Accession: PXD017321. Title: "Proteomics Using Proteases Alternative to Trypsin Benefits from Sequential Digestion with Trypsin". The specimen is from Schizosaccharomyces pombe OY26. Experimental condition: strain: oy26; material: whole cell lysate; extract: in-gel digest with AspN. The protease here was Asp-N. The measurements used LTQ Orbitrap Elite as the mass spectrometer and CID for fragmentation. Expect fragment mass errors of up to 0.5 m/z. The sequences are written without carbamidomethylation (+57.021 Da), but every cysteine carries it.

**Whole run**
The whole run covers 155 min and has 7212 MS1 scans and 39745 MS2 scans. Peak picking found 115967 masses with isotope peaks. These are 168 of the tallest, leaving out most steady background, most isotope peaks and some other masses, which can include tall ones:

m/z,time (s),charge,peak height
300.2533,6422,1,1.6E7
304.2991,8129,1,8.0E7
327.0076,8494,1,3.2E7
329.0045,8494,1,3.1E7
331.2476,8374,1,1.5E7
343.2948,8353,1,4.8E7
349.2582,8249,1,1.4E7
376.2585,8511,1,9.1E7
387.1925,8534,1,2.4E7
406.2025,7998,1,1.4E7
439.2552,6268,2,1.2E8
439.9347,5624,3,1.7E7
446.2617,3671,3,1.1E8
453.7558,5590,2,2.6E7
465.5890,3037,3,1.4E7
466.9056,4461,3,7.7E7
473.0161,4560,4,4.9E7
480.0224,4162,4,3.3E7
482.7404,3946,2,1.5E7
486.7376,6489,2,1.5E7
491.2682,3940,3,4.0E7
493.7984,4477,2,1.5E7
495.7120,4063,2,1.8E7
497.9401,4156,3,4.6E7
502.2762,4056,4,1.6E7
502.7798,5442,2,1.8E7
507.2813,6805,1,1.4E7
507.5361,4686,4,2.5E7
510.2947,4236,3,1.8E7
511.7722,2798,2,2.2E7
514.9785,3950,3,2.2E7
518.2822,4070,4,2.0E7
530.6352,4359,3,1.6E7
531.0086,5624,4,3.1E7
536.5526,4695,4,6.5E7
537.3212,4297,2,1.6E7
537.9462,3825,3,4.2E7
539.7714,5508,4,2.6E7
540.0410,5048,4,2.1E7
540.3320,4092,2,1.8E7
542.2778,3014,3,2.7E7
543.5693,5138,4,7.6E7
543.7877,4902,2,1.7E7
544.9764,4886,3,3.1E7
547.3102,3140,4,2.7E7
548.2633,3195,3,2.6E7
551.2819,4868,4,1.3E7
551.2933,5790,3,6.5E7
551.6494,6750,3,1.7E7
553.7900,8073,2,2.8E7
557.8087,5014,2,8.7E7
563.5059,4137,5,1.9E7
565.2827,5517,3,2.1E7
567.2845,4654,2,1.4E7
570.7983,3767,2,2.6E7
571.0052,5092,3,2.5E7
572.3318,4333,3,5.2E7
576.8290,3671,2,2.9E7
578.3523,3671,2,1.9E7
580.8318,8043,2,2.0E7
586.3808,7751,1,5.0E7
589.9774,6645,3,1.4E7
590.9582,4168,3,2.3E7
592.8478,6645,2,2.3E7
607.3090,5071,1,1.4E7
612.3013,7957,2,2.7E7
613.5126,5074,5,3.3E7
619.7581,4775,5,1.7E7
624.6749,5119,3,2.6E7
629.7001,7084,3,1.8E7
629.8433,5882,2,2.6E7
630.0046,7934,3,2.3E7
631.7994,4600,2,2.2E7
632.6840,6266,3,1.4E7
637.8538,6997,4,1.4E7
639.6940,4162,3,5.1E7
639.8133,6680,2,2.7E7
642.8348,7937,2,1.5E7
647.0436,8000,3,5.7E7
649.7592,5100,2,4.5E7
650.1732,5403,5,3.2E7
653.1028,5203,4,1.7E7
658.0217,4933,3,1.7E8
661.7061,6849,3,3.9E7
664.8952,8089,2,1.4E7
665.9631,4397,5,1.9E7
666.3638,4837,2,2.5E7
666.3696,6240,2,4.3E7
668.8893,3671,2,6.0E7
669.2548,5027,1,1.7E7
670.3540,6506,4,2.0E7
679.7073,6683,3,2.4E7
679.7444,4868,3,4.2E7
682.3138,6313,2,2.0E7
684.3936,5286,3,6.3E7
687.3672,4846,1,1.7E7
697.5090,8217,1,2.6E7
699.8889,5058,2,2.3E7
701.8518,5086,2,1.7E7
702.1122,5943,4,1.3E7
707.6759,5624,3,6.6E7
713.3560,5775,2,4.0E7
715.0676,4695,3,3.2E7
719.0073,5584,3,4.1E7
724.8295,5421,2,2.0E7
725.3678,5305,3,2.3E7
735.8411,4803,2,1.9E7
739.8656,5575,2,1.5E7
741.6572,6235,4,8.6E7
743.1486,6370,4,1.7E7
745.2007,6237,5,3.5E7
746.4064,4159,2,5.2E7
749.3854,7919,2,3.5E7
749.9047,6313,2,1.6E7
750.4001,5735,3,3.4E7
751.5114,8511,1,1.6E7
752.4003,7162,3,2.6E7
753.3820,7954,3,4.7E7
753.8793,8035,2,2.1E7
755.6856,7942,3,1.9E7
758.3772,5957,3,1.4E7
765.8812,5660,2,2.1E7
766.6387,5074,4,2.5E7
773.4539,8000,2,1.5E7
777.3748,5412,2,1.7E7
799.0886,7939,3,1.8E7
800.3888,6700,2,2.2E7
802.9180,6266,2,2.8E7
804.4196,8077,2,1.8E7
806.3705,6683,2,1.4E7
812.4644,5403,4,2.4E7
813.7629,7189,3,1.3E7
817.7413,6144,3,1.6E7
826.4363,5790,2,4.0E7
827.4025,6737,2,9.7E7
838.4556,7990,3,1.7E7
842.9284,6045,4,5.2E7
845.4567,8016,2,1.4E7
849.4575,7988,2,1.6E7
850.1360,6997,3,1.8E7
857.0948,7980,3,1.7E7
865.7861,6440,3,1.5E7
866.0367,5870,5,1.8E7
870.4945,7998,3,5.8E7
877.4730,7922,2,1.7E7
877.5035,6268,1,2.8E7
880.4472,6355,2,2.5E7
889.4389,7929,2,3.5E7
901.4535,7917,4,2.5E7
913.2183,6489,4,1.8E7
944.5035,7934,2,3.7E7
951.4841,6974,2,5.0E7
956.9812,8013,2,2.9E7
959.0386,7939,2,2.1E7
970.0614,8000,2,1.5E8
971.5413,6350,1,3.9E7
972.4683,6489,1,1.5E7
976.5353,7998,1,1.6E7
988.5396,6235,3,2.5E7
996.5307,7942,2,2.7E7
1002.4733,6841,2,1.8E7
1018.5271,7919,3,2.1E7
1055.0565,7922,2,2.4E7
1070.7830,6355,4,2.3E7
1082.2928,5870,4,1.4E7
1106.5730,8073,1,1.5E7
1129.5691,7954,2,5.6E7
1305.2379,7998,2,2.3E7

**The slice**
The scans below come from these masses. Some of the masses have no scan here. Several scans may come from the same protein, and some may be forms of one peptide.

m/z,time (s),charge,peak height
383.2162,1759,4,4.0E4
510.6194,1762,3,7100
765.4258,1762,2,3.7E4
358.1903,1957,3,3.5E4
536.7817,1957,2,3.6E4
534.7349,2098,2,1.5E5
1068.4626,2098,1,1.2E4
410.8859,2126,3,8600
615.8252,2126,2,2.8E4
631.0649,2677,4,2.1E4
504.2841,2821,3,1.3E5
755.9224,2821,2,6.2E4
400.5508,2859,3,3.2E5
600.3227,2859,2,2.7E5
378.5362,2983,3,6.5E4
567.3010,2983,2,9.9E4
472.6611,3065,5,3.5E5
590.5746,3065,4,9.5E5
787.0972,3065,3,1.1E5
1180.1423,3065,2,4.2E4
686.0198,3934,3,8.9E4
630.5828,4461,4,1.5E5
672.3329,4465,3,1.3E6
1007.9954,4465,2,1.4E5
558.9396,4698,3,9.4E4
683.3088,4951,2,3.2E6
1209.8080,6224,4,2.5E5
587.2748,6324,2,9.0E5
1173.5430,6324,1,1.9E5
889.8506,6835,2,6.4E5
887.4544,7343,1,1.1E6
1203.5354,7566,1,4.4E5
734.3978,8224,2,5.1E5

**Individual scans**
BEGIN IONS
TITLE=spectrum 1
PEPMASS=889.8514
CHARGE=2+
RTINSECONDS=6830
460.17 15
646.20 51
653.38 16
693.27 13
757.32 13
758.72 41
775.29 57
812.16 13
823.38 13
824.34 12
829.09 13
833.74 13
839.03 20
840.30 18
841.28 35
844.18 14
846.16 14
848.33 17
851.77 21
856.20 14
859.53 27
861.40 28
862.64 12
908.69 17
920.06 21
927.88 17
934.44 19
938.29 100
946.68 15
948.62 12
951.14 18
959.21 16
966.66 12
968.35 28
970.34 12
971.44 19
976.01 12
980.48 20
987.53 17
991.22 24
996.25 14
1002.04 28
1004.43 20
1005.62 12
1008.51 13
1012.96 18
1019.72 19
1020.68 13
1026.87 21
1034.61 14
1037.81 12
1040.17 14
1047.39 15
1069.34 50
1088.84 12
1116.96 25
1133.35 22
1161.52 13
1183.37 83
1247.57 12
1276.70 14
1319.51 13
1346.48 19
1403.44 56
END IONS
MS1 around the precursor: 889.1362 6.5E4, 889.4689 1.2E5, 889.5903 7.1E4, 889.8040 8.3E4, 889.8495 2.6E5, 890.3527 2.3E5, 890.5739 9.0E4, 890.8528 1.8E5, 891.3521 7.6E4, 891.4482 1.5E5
Proposed peptide: DFLGYNMYEWCGHS
Confidence in the match: 99%
From: 1,3-beta-glucanosyltransferase gas2 (gas2, Q9USU5)
Peaks accounted for:
460.17	y4
646.20	y5
693.27	b6-NH3
758.72	y12++
775.29	y6
823.38	b7-H2O or y13-H2O++
841.28	b7
938.29	y7
1004.43	b8
1005.62	b8 isotope
1069.34	y8
1133.35	b9
1183.37	y9
1319.51	b10
1346.48	y10
1403.44	y11

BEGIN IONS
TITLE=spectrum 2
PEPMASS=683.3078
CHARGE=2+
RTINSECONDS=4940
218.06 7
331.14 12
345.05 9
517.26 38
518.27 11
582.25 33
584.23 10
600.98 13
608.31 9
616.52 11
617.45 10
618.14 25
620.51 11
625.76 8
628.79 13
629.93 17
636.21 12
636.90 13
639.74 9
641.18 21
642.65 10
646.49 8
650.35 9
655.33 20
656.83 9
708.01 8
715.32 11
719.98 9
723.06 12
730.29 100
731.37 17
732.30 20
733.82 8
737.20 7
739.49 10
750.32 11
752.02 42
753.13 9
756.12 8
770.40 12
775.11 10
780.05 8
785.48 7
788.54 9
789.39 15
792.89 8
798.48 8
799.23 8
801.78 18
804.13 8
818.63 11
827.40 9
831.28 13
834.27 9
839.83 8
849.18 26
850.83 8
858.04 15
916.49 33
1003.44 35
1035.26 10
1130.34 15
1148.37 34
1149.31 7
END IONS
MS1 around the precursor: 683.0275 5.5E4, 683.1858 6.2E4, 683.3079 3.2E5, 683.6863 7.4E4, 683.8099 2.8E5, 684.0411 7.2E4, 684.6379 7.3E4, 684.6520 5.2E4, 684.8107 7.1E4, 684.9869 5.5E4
Proposed peptide: DSCSWGGVGELKA
Confidence in the match: 99%
From: 1,3-beta-glucanosyltransferase gas2 (gas2, Q9USU5)
Peaks accounted for:
218.06	y2
331.14	y3
345.05	b3-H2O
517.26	y5
518.27	y5 isotope
582.25	y11++
618.14	b5-H2O
625.76	y12++
636.21	b5
655.33	y7-H2O
730.29	y8
731.37	y8 isotope
831.28	b8-H2O
849.18	b8
916.49	y9
1003.44	y10
1035.26	b10
1130.34	b11-H2O
1148.37	b11
1149.31	b11 isotope

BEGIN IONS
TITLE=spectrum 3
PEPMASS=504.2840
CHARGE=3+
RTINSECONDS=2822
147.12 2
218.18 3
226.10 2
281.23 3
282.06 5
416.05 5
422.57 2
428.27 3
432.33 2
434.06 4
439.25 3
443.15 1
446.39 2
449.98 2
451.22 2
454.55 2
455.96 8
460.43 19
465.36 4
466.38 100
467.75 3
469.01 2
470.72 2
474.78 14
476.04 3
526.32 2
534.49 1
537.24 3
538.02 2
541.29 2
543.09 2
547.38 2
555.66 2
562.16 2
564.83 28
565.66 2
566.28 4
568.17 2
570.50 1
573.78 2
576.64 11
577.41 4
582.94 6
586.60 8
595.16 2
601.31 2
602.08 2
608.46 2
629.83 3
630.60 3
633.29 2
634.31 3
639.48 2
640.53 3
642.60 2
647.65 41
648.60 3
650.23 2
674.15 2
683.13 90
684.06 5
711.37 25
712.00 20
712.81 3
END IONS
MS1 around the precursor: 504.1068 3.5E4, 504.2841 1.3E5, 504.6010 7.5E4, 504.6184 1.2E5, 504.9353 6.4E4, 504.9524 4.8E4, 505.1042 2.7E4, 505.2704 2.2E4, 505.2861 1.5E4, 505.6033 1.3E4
Proposed peptide: SKKYRTIPVGYAGA
Confidence in the match: 99%
From: 1,3-beta-glucanosyltransferase gas2 (gas2, Q9USU5)
Peaks accounted for:
218.18	y3
455.96	b12+++
474.78	b13+++
634.31	y7
647.65	b11++
683.13	b12++
711.37	b13++

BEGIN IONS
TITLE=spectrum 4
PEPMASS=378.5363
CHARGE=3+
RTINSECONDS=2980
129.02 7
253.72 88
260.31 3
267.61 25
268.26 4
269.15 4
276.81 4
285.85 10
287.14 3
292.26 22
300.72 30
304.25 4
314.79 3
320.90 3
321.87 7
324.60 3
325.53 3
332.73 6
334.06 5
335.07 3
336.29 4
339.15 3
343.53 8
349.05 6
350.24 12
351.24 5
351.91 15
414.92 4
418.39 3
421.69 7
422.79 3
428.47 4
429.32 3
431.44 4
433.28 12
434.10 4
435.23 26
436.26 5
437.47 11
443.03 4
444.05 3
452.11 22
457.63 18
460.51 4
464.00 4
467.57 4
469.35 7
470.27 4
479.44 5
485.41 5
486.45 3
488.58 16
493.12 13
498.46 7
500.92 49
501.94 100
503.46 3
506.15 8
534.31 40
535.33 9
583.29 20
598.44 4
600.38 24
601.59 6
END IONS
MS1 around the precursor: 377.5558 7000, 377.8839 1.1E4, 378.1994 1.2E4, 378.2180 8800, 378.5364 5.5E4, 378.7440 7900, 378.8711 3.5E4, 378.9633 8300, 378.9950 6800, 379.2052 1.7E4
Proposed peptide: DRYVPKDQL
Confidence in the match: 99%
From: CRAL-TRIO domain-containing protein C23B6.04c (SPCC23B6.04c, Q9UU99)
Peaks accounted for:
260.31	y2
267.61	b4++
300.72	y5++
350.24	y6++
435.23	b3
436.26	b3 isotope
500.92	y8-H2O++
501.94	b8++
503.46	y4
534.31	b4
535.33	b4 isotope
600.38	y5

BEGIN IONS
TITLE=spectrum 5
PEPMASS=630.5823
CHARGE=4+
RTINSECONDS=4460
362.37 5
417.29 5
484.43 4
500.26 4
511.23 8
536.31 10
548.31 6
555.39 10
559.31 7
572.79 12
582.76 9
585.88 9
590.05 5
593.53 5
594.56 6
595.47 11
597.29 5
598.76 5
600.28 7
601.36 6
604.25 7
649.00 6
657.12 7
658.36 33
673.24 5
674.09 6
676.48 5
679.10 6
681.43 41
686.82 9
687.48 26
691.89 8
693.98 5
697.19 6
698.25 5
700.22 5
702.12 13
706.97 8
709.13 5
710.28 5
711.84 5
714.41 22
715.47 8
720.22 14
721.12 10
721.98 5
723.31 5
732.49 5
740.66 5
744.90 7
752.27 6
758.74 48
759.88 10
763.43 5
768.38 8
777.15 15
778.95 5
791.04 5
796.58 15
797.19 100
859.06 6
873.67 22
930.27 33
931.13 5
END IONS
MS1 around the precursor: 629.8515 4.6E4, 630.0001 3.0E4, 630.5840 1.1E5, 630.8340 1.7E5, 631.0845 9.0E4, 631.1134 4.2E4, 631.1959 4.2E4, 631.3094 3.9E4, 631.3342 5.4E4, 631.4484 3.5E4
Proposed peptide: DIHHTVSKTRLSPSGEIISVDDL
Confidence in the match: 90%
Could also be: LVFLQNTNANLGERVSSLESQLS - 5%
More than one sequence is compatible with the scan.
From: Uncharacterized protein C24B11.08c (SPAC24B11.08c, Q09895)
Fragments explained for the leading candidate:
548.31	y5
582.76	b16+++
604.25	b5
658.36	b18+++
720.22	b20+++
758.74	b21+++
797.19	b22+++
873.67	b16++
930.27	b17++

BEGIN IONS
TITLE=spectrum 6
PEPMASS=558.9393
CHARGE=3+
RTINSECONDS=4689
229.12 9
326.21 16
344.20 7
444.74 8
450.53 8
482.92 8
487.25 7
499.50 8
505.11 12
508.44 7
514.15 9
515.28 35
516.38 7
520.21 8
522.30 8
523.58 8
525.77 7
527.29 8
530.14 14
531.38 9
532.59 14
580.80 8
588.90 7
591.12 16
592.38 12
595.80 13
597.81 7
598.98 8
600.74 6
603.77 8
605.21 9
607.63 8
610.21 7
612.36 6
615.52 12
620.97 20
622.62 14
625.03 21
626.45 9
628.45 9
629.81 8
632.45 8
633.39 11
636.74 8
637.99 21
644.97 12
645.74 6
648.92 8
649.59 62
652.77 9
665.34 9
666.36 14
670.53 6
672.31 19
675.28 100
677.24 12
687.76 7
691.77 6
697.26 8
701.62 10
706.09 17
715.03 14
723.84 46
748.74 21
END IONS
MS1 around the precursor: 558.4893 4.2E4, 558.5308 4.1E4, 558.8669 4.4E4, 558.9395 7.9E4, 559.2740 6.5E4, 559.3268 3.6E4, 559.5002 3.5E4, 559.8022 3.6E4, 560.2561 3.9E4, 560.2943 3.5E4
Proposed peptide: DMSHSIHHLSFGPPL
Confidence in the match: 60%
Could also be: anything else - 40%
From: Uncharacterized protein C24B11.08c (SPAC24B11.08c, Q09895), if the peptide is right
Peaks accounted for:
229.12	y2
326.21	y3
515.28	b14+++
675.28	b12++
715.03	y13++ or b13-H2O++
723.84	b13++

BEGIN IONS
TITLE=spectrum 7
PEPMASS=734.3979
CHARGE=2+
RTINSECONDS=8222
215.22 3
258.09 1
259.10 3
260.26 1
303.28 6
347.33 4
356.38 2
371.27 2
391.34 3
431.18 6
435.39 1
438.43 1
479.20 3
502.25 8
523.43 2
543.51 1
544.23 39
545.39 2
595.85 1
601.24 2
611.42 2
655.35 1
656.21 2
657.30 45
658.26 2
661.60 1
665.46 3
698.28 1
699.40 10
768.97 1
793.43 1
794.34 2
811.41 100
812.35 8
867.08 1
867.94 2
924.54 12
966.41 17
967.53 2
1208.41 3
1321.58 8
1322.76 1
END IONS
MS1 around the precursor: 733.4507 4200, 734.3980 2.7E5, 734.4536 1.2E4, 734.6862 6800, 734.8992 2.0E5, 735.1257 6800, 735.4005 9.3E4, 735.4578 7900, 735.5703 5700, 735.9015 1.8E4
Proposed peptide: (+42.01)-MEQLIPLVNQLQ
Confidence in the match: 99%
From: Dynamin-related protein dnm1 (dnm1, Q09748)
Peaks accounted for:
303.28	b2
431.18	b3
502.25	y4
544.23	b4
545.39	b4 isotope
657.30	b5
658.26	b5 isotope
811.41	y7
812.35	y7 isotope
924.54	y8
966.41	b8
967.53	b8 isotope
1321.58	b11
1322.76	b11 isotope

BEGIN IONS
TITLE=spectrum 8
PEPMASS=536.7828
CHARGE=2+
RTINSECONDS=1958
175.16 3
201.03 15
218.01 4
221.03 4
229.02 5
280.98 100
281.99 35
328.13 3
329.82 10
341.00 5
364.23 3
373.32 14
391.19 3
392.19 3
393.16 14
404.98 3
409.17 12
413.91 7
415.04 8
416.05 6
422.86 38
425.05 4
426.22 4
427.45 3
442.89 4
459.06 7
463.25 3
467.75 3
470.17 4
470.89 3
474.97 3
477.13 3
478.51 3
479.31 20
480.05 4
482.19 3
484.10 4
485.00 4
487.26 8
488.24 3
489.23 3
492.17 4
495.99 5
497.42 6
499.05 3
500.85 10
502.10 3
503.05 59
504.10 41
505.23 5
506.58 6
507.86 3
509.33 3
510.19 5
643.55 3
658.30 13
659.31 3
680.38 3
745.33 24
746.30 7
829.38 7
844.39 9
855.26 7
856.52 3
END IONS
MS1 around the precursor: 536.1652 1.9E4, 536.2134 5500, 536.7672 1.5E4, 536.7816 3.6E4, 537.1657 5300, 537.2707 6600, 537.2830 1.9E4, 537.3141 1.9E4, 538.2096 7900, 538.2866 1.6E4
Proposed peptide: DIVSHKSMR
Confidence in the match: 99%
From: Dynamin-related protein dnm1 (dnm1, Q09748)
Peaks accounted for:
175.16	y1
201.03	a2
229.02	b2
328.13	b3
329.82	y5++
373.32	y6++
393.16	y3
415.04	b4
422.86	y7++
479.31	y8++
658.30	y5
659.31	y5 isotope
680.38	b6
745.33	y6
746.30	y6 isotope
844.39	y7

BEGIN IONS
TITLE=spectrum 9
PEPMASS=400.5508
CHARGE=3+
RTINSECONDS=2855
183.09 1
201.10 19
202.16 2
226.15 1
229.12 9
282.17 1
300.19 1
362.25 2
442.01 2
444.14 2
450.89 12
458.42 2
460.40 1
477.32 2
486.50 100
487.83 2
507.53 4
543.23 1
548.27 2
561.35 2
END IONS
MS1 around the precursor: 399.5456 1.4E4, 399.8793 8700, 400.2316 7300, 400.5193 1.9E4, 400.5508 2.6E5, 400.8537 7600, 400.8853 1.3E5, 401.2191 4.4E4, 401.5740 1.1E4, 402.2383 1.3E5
Proposed peptide: DLANPKTGIDR
Confidence in the match: 99%
From: 1,3-beta-glucanosyltransferase gas2 (gas2, Q9USU5)
Peaks accounted for:
201.10	a2
229.12	b2
450.89	y8++
477.32	y9-H2O++
486.50	y9++
561.35	y5

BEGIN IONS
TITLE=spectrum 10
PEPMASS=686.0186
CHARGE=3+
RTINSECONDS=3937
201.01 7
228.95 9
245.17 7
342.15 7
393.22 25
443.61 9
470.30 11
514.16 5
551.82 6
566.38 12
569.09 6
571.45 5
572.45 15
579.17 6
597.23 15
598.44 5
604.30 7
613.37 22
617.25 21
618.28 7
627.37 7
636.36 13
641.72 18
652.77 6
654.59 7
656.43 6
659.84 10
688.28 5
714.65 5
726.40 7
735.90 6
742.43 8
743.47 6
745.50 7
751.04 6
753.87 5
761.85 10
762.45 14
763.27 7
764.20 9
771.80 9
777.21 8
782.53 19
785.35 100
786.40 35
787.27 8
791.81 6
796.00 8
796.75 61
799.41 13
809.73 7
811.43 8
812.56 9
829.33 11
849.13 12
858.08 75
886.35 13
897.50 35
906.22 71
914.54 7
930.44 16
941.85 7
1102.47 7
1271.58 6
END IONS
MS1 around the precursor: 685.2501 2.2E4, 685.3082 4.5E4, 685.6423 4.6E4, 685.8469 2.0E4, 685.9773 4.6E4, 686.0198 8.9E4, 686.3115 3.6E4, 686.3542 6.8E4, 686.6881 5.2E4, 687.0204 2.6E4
Proposed peptide: DLLPKSGSGVSETPAFSHAR
Confidence in the match: 99%
From: CRAL-TRIO domain-containing protein C23B6.04c (SPCC23B6.04c, Q9UU99)
Peaks accounted for:
201.01	a2
228.95	b2
342.15	b3
393.22	y7++
470.30	y4
551.82	y10++
572.45	y17+++
617.25	y5
618.28	y5 isotope
627.37	b13-H2O++
636.36	b13++ or b6-H2O
688.28	y6
745.50	y15++
785.35	y7
786.40	y7 isotope
858.08	y17++
886.35	y8
906.22	b18++
914.54	y18++
1102.47	y10
1271.58	b13

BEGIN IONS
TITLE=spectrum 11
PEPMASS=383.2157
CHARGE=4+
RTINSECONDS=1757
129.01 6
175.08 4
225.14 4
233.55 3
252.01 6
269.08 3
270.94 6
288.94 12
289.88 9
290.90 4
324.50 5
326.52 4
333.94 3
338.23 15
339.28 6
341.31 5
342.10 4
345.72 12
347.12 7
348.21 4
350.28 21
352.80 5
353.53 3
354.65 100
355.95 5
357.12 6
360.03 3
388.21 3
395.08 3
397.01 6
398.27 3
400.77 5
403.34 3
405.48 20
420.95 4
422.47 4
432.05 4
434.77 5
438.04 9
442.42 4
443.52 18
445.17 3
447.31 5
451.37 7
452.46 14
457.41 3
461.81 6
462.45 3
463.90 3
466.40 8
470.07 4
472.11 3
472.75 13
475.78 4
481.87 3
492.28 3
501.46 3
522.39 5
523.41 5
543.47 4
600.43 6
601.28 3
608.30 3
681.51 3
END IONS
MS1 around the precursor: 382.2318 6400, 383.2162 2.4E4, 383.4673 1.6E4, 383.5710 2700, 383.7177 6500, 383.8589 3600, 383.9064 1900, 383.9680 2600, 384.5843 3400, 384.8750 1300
Proposed peptide: DSKNYIKSKKYR
Confidence in the match: 99%
From: 1,3-beta-glucanosyltransferase gas2 (gas2, Q9USU5)
Peaks accounted for:
338.23	y2
405.48	y6++
443.52	y10+++
445.17	b4
466.40	y3
608.30	b5
681.51	y5

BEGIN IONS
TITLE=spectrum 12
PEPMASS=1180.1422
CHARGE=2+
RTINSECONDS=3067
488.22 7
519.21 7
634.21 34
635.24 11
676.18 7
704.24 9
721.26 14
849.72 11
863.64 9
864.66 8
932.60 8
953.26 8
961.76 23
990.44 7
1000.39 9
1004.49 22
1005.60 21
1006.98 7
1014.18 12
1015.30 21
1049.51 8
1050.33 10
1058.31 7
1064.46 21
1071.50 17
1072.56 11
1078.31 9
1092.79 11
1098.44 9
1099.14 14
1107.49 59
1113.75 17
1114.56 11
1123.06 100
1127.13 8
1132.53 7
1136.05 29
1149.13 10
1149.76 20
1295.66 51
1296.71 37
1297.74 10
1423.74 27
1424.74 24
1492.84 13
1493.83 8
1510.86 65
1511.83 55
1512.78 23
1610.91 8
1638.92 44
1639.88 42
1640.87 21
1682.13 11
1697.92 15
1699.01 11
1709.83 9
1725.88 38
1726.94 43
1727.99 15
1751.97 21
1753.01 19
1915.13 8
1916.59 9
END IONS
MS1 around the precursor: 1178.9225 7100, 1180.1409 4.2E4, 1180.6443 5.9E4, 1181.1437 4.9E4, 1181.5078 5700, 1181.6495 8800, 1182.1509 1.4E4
Against scan 3, this peptide measures about 848.44 Da heavier. Shared peaks include scan 3's y7. Moved by the same mass, divided by the ion's charge: scan 3's b11++ to 1071.50 (b18++ here), b12++ to 1107.49 (b19++ here).
Proposed peptide: DSKNYIKSKKYRTIPVGYAGA
Confidence in the match: 99%
From: 1,3-beta-glucanosyltransferase gas2 (gas2, Q9USU5)
Peaks accounted for:
519.21	y6-H2O
634.21	y7
635.24	y7 isotope
704.24	b6-NH3
721.26	b6
863.64	b14++
1004.49	y10
1015.30	y18++
1064.46	b9
1071.50	b18++
1107.49	b19++
1113.75	y20-H2O++
1123.06	y20++
1295.66	y12
1296.71	y12 isotope
1423.74	y13
1424.74	y13 isotope
1492.84	y14-H2O
1510.86	y14
1638.92	y15
1639.88	y15 isotope
1697.92	a14
1725.88	b14
1726.94	b14 isotope
1751.97	y16
1753.01	y16 isotope
1915.13	y17

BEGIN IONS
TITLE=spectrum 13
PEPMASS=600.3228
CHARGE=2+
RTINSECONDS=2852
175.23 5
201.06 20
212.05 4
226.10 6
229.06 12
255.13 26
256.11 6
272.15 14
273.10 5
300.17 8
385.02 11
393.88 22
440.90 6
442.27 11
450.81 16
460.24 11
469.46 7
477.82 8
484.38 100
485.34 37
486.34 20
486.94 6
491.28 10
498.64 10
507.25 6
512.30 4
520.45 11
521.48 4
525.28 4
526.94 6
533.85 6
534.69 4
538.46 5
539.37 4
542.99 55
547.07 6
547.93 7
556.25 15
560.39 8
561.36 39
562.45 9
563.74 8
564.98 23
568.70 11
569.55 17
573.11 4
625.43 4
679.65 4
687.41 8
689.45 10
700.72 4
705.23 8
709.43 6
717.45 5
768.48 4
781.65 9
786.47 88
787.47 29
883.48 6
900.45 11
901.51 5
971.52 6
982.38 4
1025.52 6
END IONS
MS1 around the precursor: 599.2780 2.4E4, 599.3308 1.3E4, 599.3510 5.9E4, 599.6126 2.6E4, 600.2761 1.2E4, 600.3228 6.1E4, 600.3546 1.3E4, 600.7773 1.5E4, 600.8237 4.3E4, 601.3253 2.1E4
Same neutral mass as scan 9, at another charge and at about the same time. Shared peaks include scan 9's b2, y5 and y8++.
Proposed peptide: DLANPKTGIDR
Confidence in the match: 99%
From: 1,3-beta-glucanosyltransferase gas2 (gas2, Q9USU5)
Peaks accounted for:
175.23	y1
201.06	a2
229.06	b2
272.15	a3 or y2-H2O
300.17	b3
393.88	y7++
442.27	y4-H2O
450.81	y8++
460.24	y4
542.99	y10++
561.36	y5
562.45	y5 isotope
689.45	y6
768.48	y7-H2O
786.47	y7
787.47	y7 isotope
883.48	y8-NH3
900.45	y8
901.51	y8 isotope
971.52	y9
1025.52	b10

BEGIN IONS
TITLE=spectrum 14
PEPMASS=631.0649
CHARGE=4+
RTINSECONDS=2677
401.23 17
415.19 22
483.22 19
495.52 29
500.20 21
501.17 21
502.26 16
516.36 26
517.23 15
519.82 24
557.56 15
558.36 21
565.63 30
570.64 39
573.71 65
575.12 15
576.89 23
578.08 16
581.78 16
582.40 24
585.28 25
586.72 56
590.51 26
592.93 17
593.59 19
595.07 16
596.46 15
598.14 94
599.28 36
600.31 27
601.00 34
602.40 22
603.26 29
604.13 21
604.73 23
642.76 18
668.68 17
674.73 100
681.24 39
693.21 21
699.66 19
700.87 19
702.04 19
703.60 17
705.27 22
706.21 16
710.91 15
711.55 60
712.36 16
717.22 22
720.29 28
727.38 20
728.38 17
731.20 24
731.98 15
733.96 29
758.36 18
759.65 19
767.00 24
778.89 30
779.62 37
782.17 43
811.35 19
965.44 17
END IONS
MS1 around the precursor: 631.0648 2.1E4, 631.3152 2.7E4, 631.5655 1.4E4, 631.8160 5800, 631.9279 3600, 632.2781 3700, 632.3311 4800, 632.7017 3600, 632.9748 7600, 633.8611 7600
Proposed peptide: DEKQPTEHPVSANVPAKSEKAVC
Confidence in the match: 99%
From: CRAL-TRIO domain-containing protein C23B6.04c (SPCC23B6.04c, Q9UU99)
Peaks accounted for:
483.22	b4-H2O or b8++
501.17	b4
598.14	b5
599.28	b5 isotope
674.73	y19+++
681.24	y13++ or b6-H2O
693.21	y6
767.00	b14++
778.89	y15++
782.17	b22+++
965.44	b8

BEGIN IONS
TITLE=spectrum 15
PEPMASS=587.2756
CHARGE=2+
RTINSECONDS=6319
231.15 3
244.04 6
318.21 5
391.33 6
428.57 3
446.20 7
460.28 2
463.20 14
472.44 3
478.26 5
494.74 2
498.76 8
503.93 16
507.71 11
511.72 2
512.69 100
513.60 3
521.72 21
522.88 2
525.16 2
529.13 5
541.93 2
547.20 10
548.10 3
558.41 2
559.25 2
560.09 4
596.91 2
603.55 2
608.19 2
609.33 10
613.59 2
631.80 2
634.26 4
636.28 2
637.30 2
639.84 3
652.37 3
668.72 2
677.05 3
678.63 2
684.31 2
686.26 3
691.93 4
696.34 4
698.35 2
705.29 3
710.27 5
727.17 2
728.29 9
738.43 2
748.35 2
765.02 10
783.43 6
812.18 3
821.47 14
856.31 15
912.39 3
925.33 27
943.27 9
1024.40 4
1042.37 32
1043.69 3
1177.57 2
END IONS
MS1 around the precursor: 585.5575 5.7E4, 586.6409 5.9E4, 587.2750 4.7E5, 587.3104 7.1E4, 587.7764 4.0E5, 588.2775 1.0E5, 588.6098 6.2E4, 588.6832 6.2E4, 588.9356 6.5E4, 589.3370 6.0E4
Proposed peptide: DQFSSYQSVI
Confidence in the match: 99%
From: 1,3-beta-glucanosyltransferase gas2 (gas2, Q9USU5)
Peaks accounted for:
231.15	y2
244.04	b2
318.21	y3
391.33	b3
446.20	y4
460.28	b4-H2O
478.26	b4
547.20	b5-H2O
609.33	y5
696.34	y6
710.27	b6-H2O
728.29	b6
783.43	y7
856.31	b7
912.39	y8-H2O
925.33	b8-H2O
943.27	b8
1024.40	b9-H2O
1042.37	b9

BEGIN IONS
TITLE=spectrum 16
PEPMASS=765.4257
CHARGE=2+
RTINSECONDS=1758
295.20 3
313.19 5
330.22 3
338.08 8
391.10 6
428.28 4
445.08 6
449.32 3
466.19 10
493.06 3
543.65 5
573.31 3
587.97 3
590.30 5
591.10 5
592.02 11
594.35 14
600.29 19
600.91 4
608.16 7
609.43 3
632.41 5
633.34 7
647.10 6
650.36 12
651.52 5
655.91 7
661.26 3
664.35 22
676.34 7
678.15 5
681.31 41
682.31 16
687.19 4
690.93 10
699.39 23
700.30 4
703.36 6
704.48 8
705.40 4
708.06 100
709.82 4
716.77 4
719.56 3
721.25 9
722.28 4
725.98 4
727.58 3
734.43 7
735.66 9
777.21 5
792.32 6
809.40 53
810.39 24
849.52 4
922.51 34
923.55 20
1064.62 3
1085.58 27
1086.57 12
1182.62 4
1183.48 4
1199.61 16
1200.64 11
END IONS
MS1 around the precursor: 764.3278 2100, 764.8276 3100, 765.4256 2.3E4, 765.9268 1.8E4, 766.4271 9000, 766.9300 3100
The same neutral mass as scan 11, at another charge and at about the same time. Shared peaks include that scan's b4, b5, y2, y3 and y5.
Proposed peptide: DSKNYIKSKKYR
Confidence in the match: 99%
From: 1,3-beta-glucanosyltransferase gas2 (gas2, Q9USU5)
Peaks accounted for:
313.19	b3-H2O
338.08	y2
445.08	b4
466.19	y3
590.30	b5-H2O
594.35	y4
600.29	y9++
608.16	b5
664.35	y10++ or y5-NH3
681.31	y5
682.31	y5 isotope
703.36	b6-H2O
708.06	y11++
721.25	b6
722.28	b6 isotope
792.32	y6-NH3
809.40	y6
810.39	y6 isotope
922.51	y7
923.55	y7 isotope
1064.62	b9
1085.58	y8
1086.57	y8 isotope
1182.62	y9-NH3
1183.48	y9-NH3 isotope
1199.61	y9
1200.64	y9 isotope

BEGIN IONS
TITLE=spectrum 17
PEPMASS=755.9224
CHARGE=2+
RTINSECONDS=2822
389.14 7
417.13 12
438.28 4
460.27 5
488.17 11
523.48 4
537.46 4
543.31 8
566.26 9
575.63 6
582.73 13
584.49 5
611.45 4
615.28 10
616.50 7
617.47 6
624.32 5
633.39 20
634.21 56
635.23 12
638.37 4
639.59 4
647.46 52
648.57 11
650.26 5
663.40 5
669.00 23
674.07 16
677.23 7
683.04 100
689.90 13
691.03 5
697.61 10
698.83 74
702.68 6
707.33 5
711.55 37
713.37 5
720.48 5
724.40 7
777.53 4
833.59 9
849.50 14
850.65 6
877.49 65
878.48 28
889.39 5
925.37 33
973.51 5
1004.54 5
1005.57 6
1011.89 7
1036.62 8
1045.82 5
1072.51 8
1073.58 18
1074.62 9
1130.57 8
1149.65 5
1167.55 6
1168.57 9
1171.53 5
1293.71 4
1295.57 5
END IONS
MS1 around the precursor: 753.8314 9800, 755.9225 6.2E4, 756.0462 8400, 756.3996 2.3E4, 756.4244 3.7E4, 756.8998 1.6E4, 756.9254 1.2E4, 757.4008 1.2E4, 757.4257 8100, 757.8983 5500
Same neutral mass as scan 3, in a different charge state and at about the same time. Recurring here: scan 3's b11++, b12++, b13++ and y7.
Proposed peptide: SKKYRTIPVGYAGA
Confidence in the match: 99%
From: 1,3-beta-glucanosyltransferase gas2 (gas2, Q9USU5)
Peaks accounted for:
438.28	y5
584.49	y11++
634.21	y7
635.23	y7 isotope
647.46	b11++
663.40	b5
683.04	b12++
711.55	b13++
849.50	a7
877.49	b7
878.48	b7 isotope
1004.54	y10
1073.58	b9
1074.62	b9 isotope
1130.57	b10
1149.65	y11-H2O
1167.55	y11
1293.71	b11
1295.57	y12

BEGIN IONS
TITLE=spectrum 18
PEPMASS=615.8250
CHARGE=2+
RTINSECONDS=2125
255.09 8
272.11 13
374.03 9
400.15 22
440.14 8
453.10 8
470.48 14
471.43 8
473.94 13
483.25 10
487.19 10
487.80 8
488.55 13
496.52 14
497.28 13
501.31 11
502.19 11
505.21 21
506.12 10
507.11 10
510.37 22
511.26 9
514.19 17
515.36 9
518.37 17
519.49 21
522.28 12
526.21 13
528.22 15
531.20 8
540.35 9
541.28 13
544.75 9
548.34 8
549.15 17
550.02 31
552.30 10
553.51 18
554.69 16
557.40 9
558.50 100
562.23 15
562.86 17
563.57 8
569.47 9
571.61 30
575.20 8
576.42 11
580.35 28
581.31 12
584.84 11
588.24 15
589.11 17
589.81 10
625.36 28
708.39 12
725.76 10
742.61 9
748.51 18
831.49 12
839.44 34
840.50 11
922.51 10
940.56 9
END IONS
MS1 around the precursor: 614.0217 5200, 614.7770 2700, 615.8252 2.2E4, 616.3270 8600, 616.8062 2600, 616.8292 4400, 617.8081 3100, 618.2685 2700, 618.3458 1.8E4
Proposed peptide: DRQPKTLTNSA
Confidence in the match: 99%
From: CRAL-TRIO domain-containing protein C23B6.04c (SPCC23B6.04c, Q9UU99)
Peaks accounted for:
255.09	b2-NH3
272.11	b2
400.15	b3
505.21	y5
558.50	y10++
571.61	b10++
625.36	b5
708.39	b6-H2O
831.49	y8
839.44	b7
840.50	b7 isotope
922.51	b8-H2O
940.56	b8

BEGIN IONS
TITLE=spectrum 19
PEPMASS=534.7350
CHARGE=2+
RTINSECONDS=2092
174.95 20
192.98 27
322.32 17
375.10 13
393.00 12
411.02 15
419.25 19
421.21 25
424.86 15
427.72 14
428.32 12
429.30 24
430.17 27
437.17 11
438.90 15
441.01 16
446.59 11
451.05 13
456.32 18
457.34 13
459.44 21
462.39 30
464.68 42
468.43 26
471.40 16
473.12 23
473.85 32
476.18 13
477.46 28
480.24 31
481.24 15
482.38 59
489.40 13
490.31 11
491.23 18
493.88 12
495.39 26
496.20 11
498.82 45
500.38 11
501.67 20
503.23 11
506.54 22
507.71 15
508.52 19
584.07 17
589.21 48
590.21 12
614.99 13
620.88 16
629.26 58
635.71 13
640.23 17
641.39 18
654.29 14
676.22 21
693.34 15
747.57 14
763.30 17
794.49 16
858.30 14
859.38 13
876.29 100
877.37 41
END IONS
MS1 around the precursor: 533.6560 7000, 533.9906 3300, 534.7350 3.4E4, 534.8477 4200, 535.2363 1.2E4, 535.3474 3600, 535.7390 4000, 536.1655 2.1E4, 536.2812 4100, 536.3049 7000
Proposed peptide: DNKACSSISS
Confidence in the match: 99%
From: 1,3-beta-glucanosyltransferase gas2 (gas2, Q9USU5)
Peaks accounted for:
192.98	y2
375.10	y4-H2O
393.00	y4
429.30	b4
480.24	y5
482.38	b9++
589.21	b5
590.21	b5 isotope
640.23	y6
676.22	b6
763.30	b7
858.30	b8-H2O
876.29	b8
877.37	b8 isotope

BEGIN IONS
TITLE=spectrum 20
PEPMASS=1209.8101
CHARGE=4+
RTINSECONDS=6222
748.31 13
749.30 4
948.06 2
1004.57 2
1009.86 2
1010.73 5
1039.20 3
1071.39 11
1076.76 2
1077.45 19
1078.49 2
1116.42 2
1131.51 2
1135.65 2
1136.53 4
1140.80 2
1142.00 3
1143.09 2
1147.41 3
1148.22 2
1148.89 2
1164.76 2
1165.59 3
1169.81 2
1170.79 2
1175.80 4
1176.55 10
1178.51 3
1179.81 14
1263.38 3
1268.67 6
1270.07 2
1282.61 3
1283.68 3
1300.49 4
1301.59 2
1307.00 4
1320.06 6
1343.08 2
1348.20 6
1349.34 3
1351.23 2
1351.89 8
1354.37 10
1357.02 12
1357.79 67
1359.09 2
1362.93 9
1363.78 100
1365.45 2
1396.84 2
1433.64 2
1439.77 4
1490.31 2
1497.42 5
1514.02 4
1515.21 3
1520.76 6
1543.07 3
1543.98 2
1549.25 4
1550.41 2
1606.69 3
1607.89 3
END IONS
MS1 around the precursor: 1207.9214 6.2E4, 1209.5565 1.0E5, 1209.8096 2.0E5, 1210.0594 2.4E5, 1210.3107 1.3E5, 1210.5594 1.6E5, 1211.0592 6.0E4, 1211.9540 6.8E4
Proposed peptide: unknown

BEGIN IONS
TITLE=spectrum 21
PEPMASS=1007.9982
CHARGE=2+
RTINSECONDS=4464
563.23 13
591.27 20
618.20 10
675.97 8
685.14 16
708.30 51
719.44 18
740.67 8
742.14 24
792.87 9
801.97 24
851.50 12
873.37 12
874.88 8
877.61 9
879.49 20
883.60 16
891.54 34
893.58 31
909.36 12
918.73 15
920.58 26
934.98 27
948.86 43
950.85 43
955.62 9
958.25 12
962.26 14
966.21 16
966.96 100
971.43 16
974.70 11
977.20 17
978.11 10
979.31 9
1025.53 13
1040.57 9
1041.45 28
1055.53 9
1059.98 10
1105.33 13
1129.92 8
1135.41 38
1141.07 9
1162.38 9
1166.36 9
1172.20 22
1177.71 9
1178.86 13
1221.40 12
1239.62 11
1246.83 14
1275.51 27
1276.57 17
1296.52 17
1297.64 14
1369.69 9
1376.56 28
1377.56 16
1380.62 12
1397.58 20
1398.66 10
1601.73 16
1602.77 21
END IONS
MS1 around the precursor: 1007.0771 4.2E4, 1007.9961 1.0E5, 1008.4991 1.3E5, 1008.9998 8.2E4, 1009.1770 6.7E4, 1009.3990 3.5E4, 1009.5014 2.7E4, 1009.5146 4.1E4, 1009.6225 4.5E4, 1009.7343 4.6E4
Compared with scan 13, this peptide measures about 815.35 Da heavier. Shared peaks include scan 13's b10. Shifted by that mass, divided by the ion's charge: that scan's y4 to 1275.51 (y11 here), y5 to 1376.56 (y12 here), y7 to 1601.73 (y14 here), y10++ to 950.85 (y17++ here).
Proposed peptide: DLANPKTGIDRDTPTWNT
Confidence in the match: 99%
From: 1,3-beta-glucanosyltransferase gas2 (gas2, Q9USU5)
Peaks accounted for:
618.20	y5
891.54	b16++
948.86	b17++
950.85	y17++
1025.53	b10
1105.33	y9
1275.51	y11
1276.57	y11 isotope
1296.52	b12
1297.64	b12 isotope
1376.56	y12
1377.56	y12 isotope
1380.62	b13-NH3
1397.58	b13
1398.66	b13 isotope
1601.73	y14

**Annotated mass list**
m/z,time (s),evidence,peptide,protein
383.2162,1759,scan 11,DSKNYIKSKKYR,gas2
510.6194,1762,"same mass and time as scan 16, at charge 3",DSKNYIKSKKYR,gas2
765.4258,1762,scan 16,DSKNYIKSKKYR,gas2
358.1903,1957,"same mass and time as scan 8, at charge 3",DIVSHKSMR,dnm1
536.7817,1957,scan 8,DIVSHKSMR,dnm1
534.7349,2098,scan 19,DNKACSSISS,gas2
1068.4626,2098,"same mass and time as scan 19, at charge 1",DNKACSSISS,gas2
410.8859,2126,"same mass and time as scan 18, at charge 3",DRQPKTLTNSA,SPCC23B6.04c
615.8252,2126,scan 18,DRQPKTLTNSA,SPCC23B6.04c
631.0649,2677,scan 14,DEKQPTEHPVSANVPAKSEKAVC,SPCC23B6.04c
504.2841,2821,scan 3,SKKYRTIPVGYAGA,gas2
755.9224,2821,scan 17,SKKYRTIPVGYAGA,gas2
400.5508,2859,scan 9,DLANPKTGIDR,gas2
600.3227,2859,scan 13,DLANPKTGIDR,gas2
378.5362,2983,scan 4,DRYVPKDQL,SPCC23B6.04c
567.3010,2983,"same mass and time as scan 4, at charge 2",DRYVPKDQL,SPCC23B6.04c
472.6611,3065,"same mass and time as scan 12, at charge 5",DSKNYIKSKKYRTIPVGYAGA,gas2
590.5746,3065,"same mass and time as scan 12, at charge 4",DSKNYIKSKKYRTIPVGYAGA,gas2
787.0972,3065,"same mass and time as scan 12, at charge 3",DSKNYIKSKKYRTIPVGYAGA,gas2
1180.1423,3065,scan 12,DSKNYIKSKKYRTIPVGYAGA,gas2
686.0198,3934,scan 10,DLLPKSGSGVSETPAFSHAR,SPCC23B6.04c
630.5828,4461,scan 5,DIHHTVSKTRLSPSGEIISVDDL,SPAC24B11.08c
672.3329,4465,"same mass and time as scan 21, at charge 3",DLANPKTGIDRDTPTWNT,gas2
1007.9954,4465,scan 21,DLANPKTGIDRDTPTWNT,gas2
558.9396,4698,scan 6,DMSHSIHHLSFGPPL (uncertain),"SPAC24B11.08c, if the peptide is right"
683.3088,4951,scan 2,DSCSWGGVGELKA,gas2
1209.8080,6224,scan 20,unknown,-
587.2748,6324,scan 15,DQFSSYQSVI,gas2
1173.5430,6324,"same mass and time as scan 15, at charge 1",DQFSSYQSVI,gas2
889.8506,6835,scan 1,DFLGYNMYEWCGHS,gas2
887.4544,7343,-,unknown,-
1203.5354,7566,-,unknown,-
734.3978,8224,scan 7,(+42.01)-MEQLIPLVNQLQ,dnm1

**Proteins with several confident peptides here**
- Scans 1, 2, 3, 9, 11, 12, 13, 15, 16, 17, 19 and 21: 9 peptides of 1,3-beta-glucanosyltransferase gas2 (gas2, Q9USU5). These scans cover residues 112-139, 176-196, 225-238, 405-414 and 447-459 of its 459 residues.
- Scans 4, 10, 14 and 18: 4 peptides of CRAL-TRIO domain-containing protein C23B6.04c (SPCC23B6.04c, Q9UU99). These scans cover residues 229-251, 808-816, 900-910 and 969-988 of its 1008 residues.
- Scans 7 and 8: 2 peptides of Dynamin-related protein dnm1 (dnm1, Q09748). These scans cover residues 1-12 and 275-283 of its 781 residues.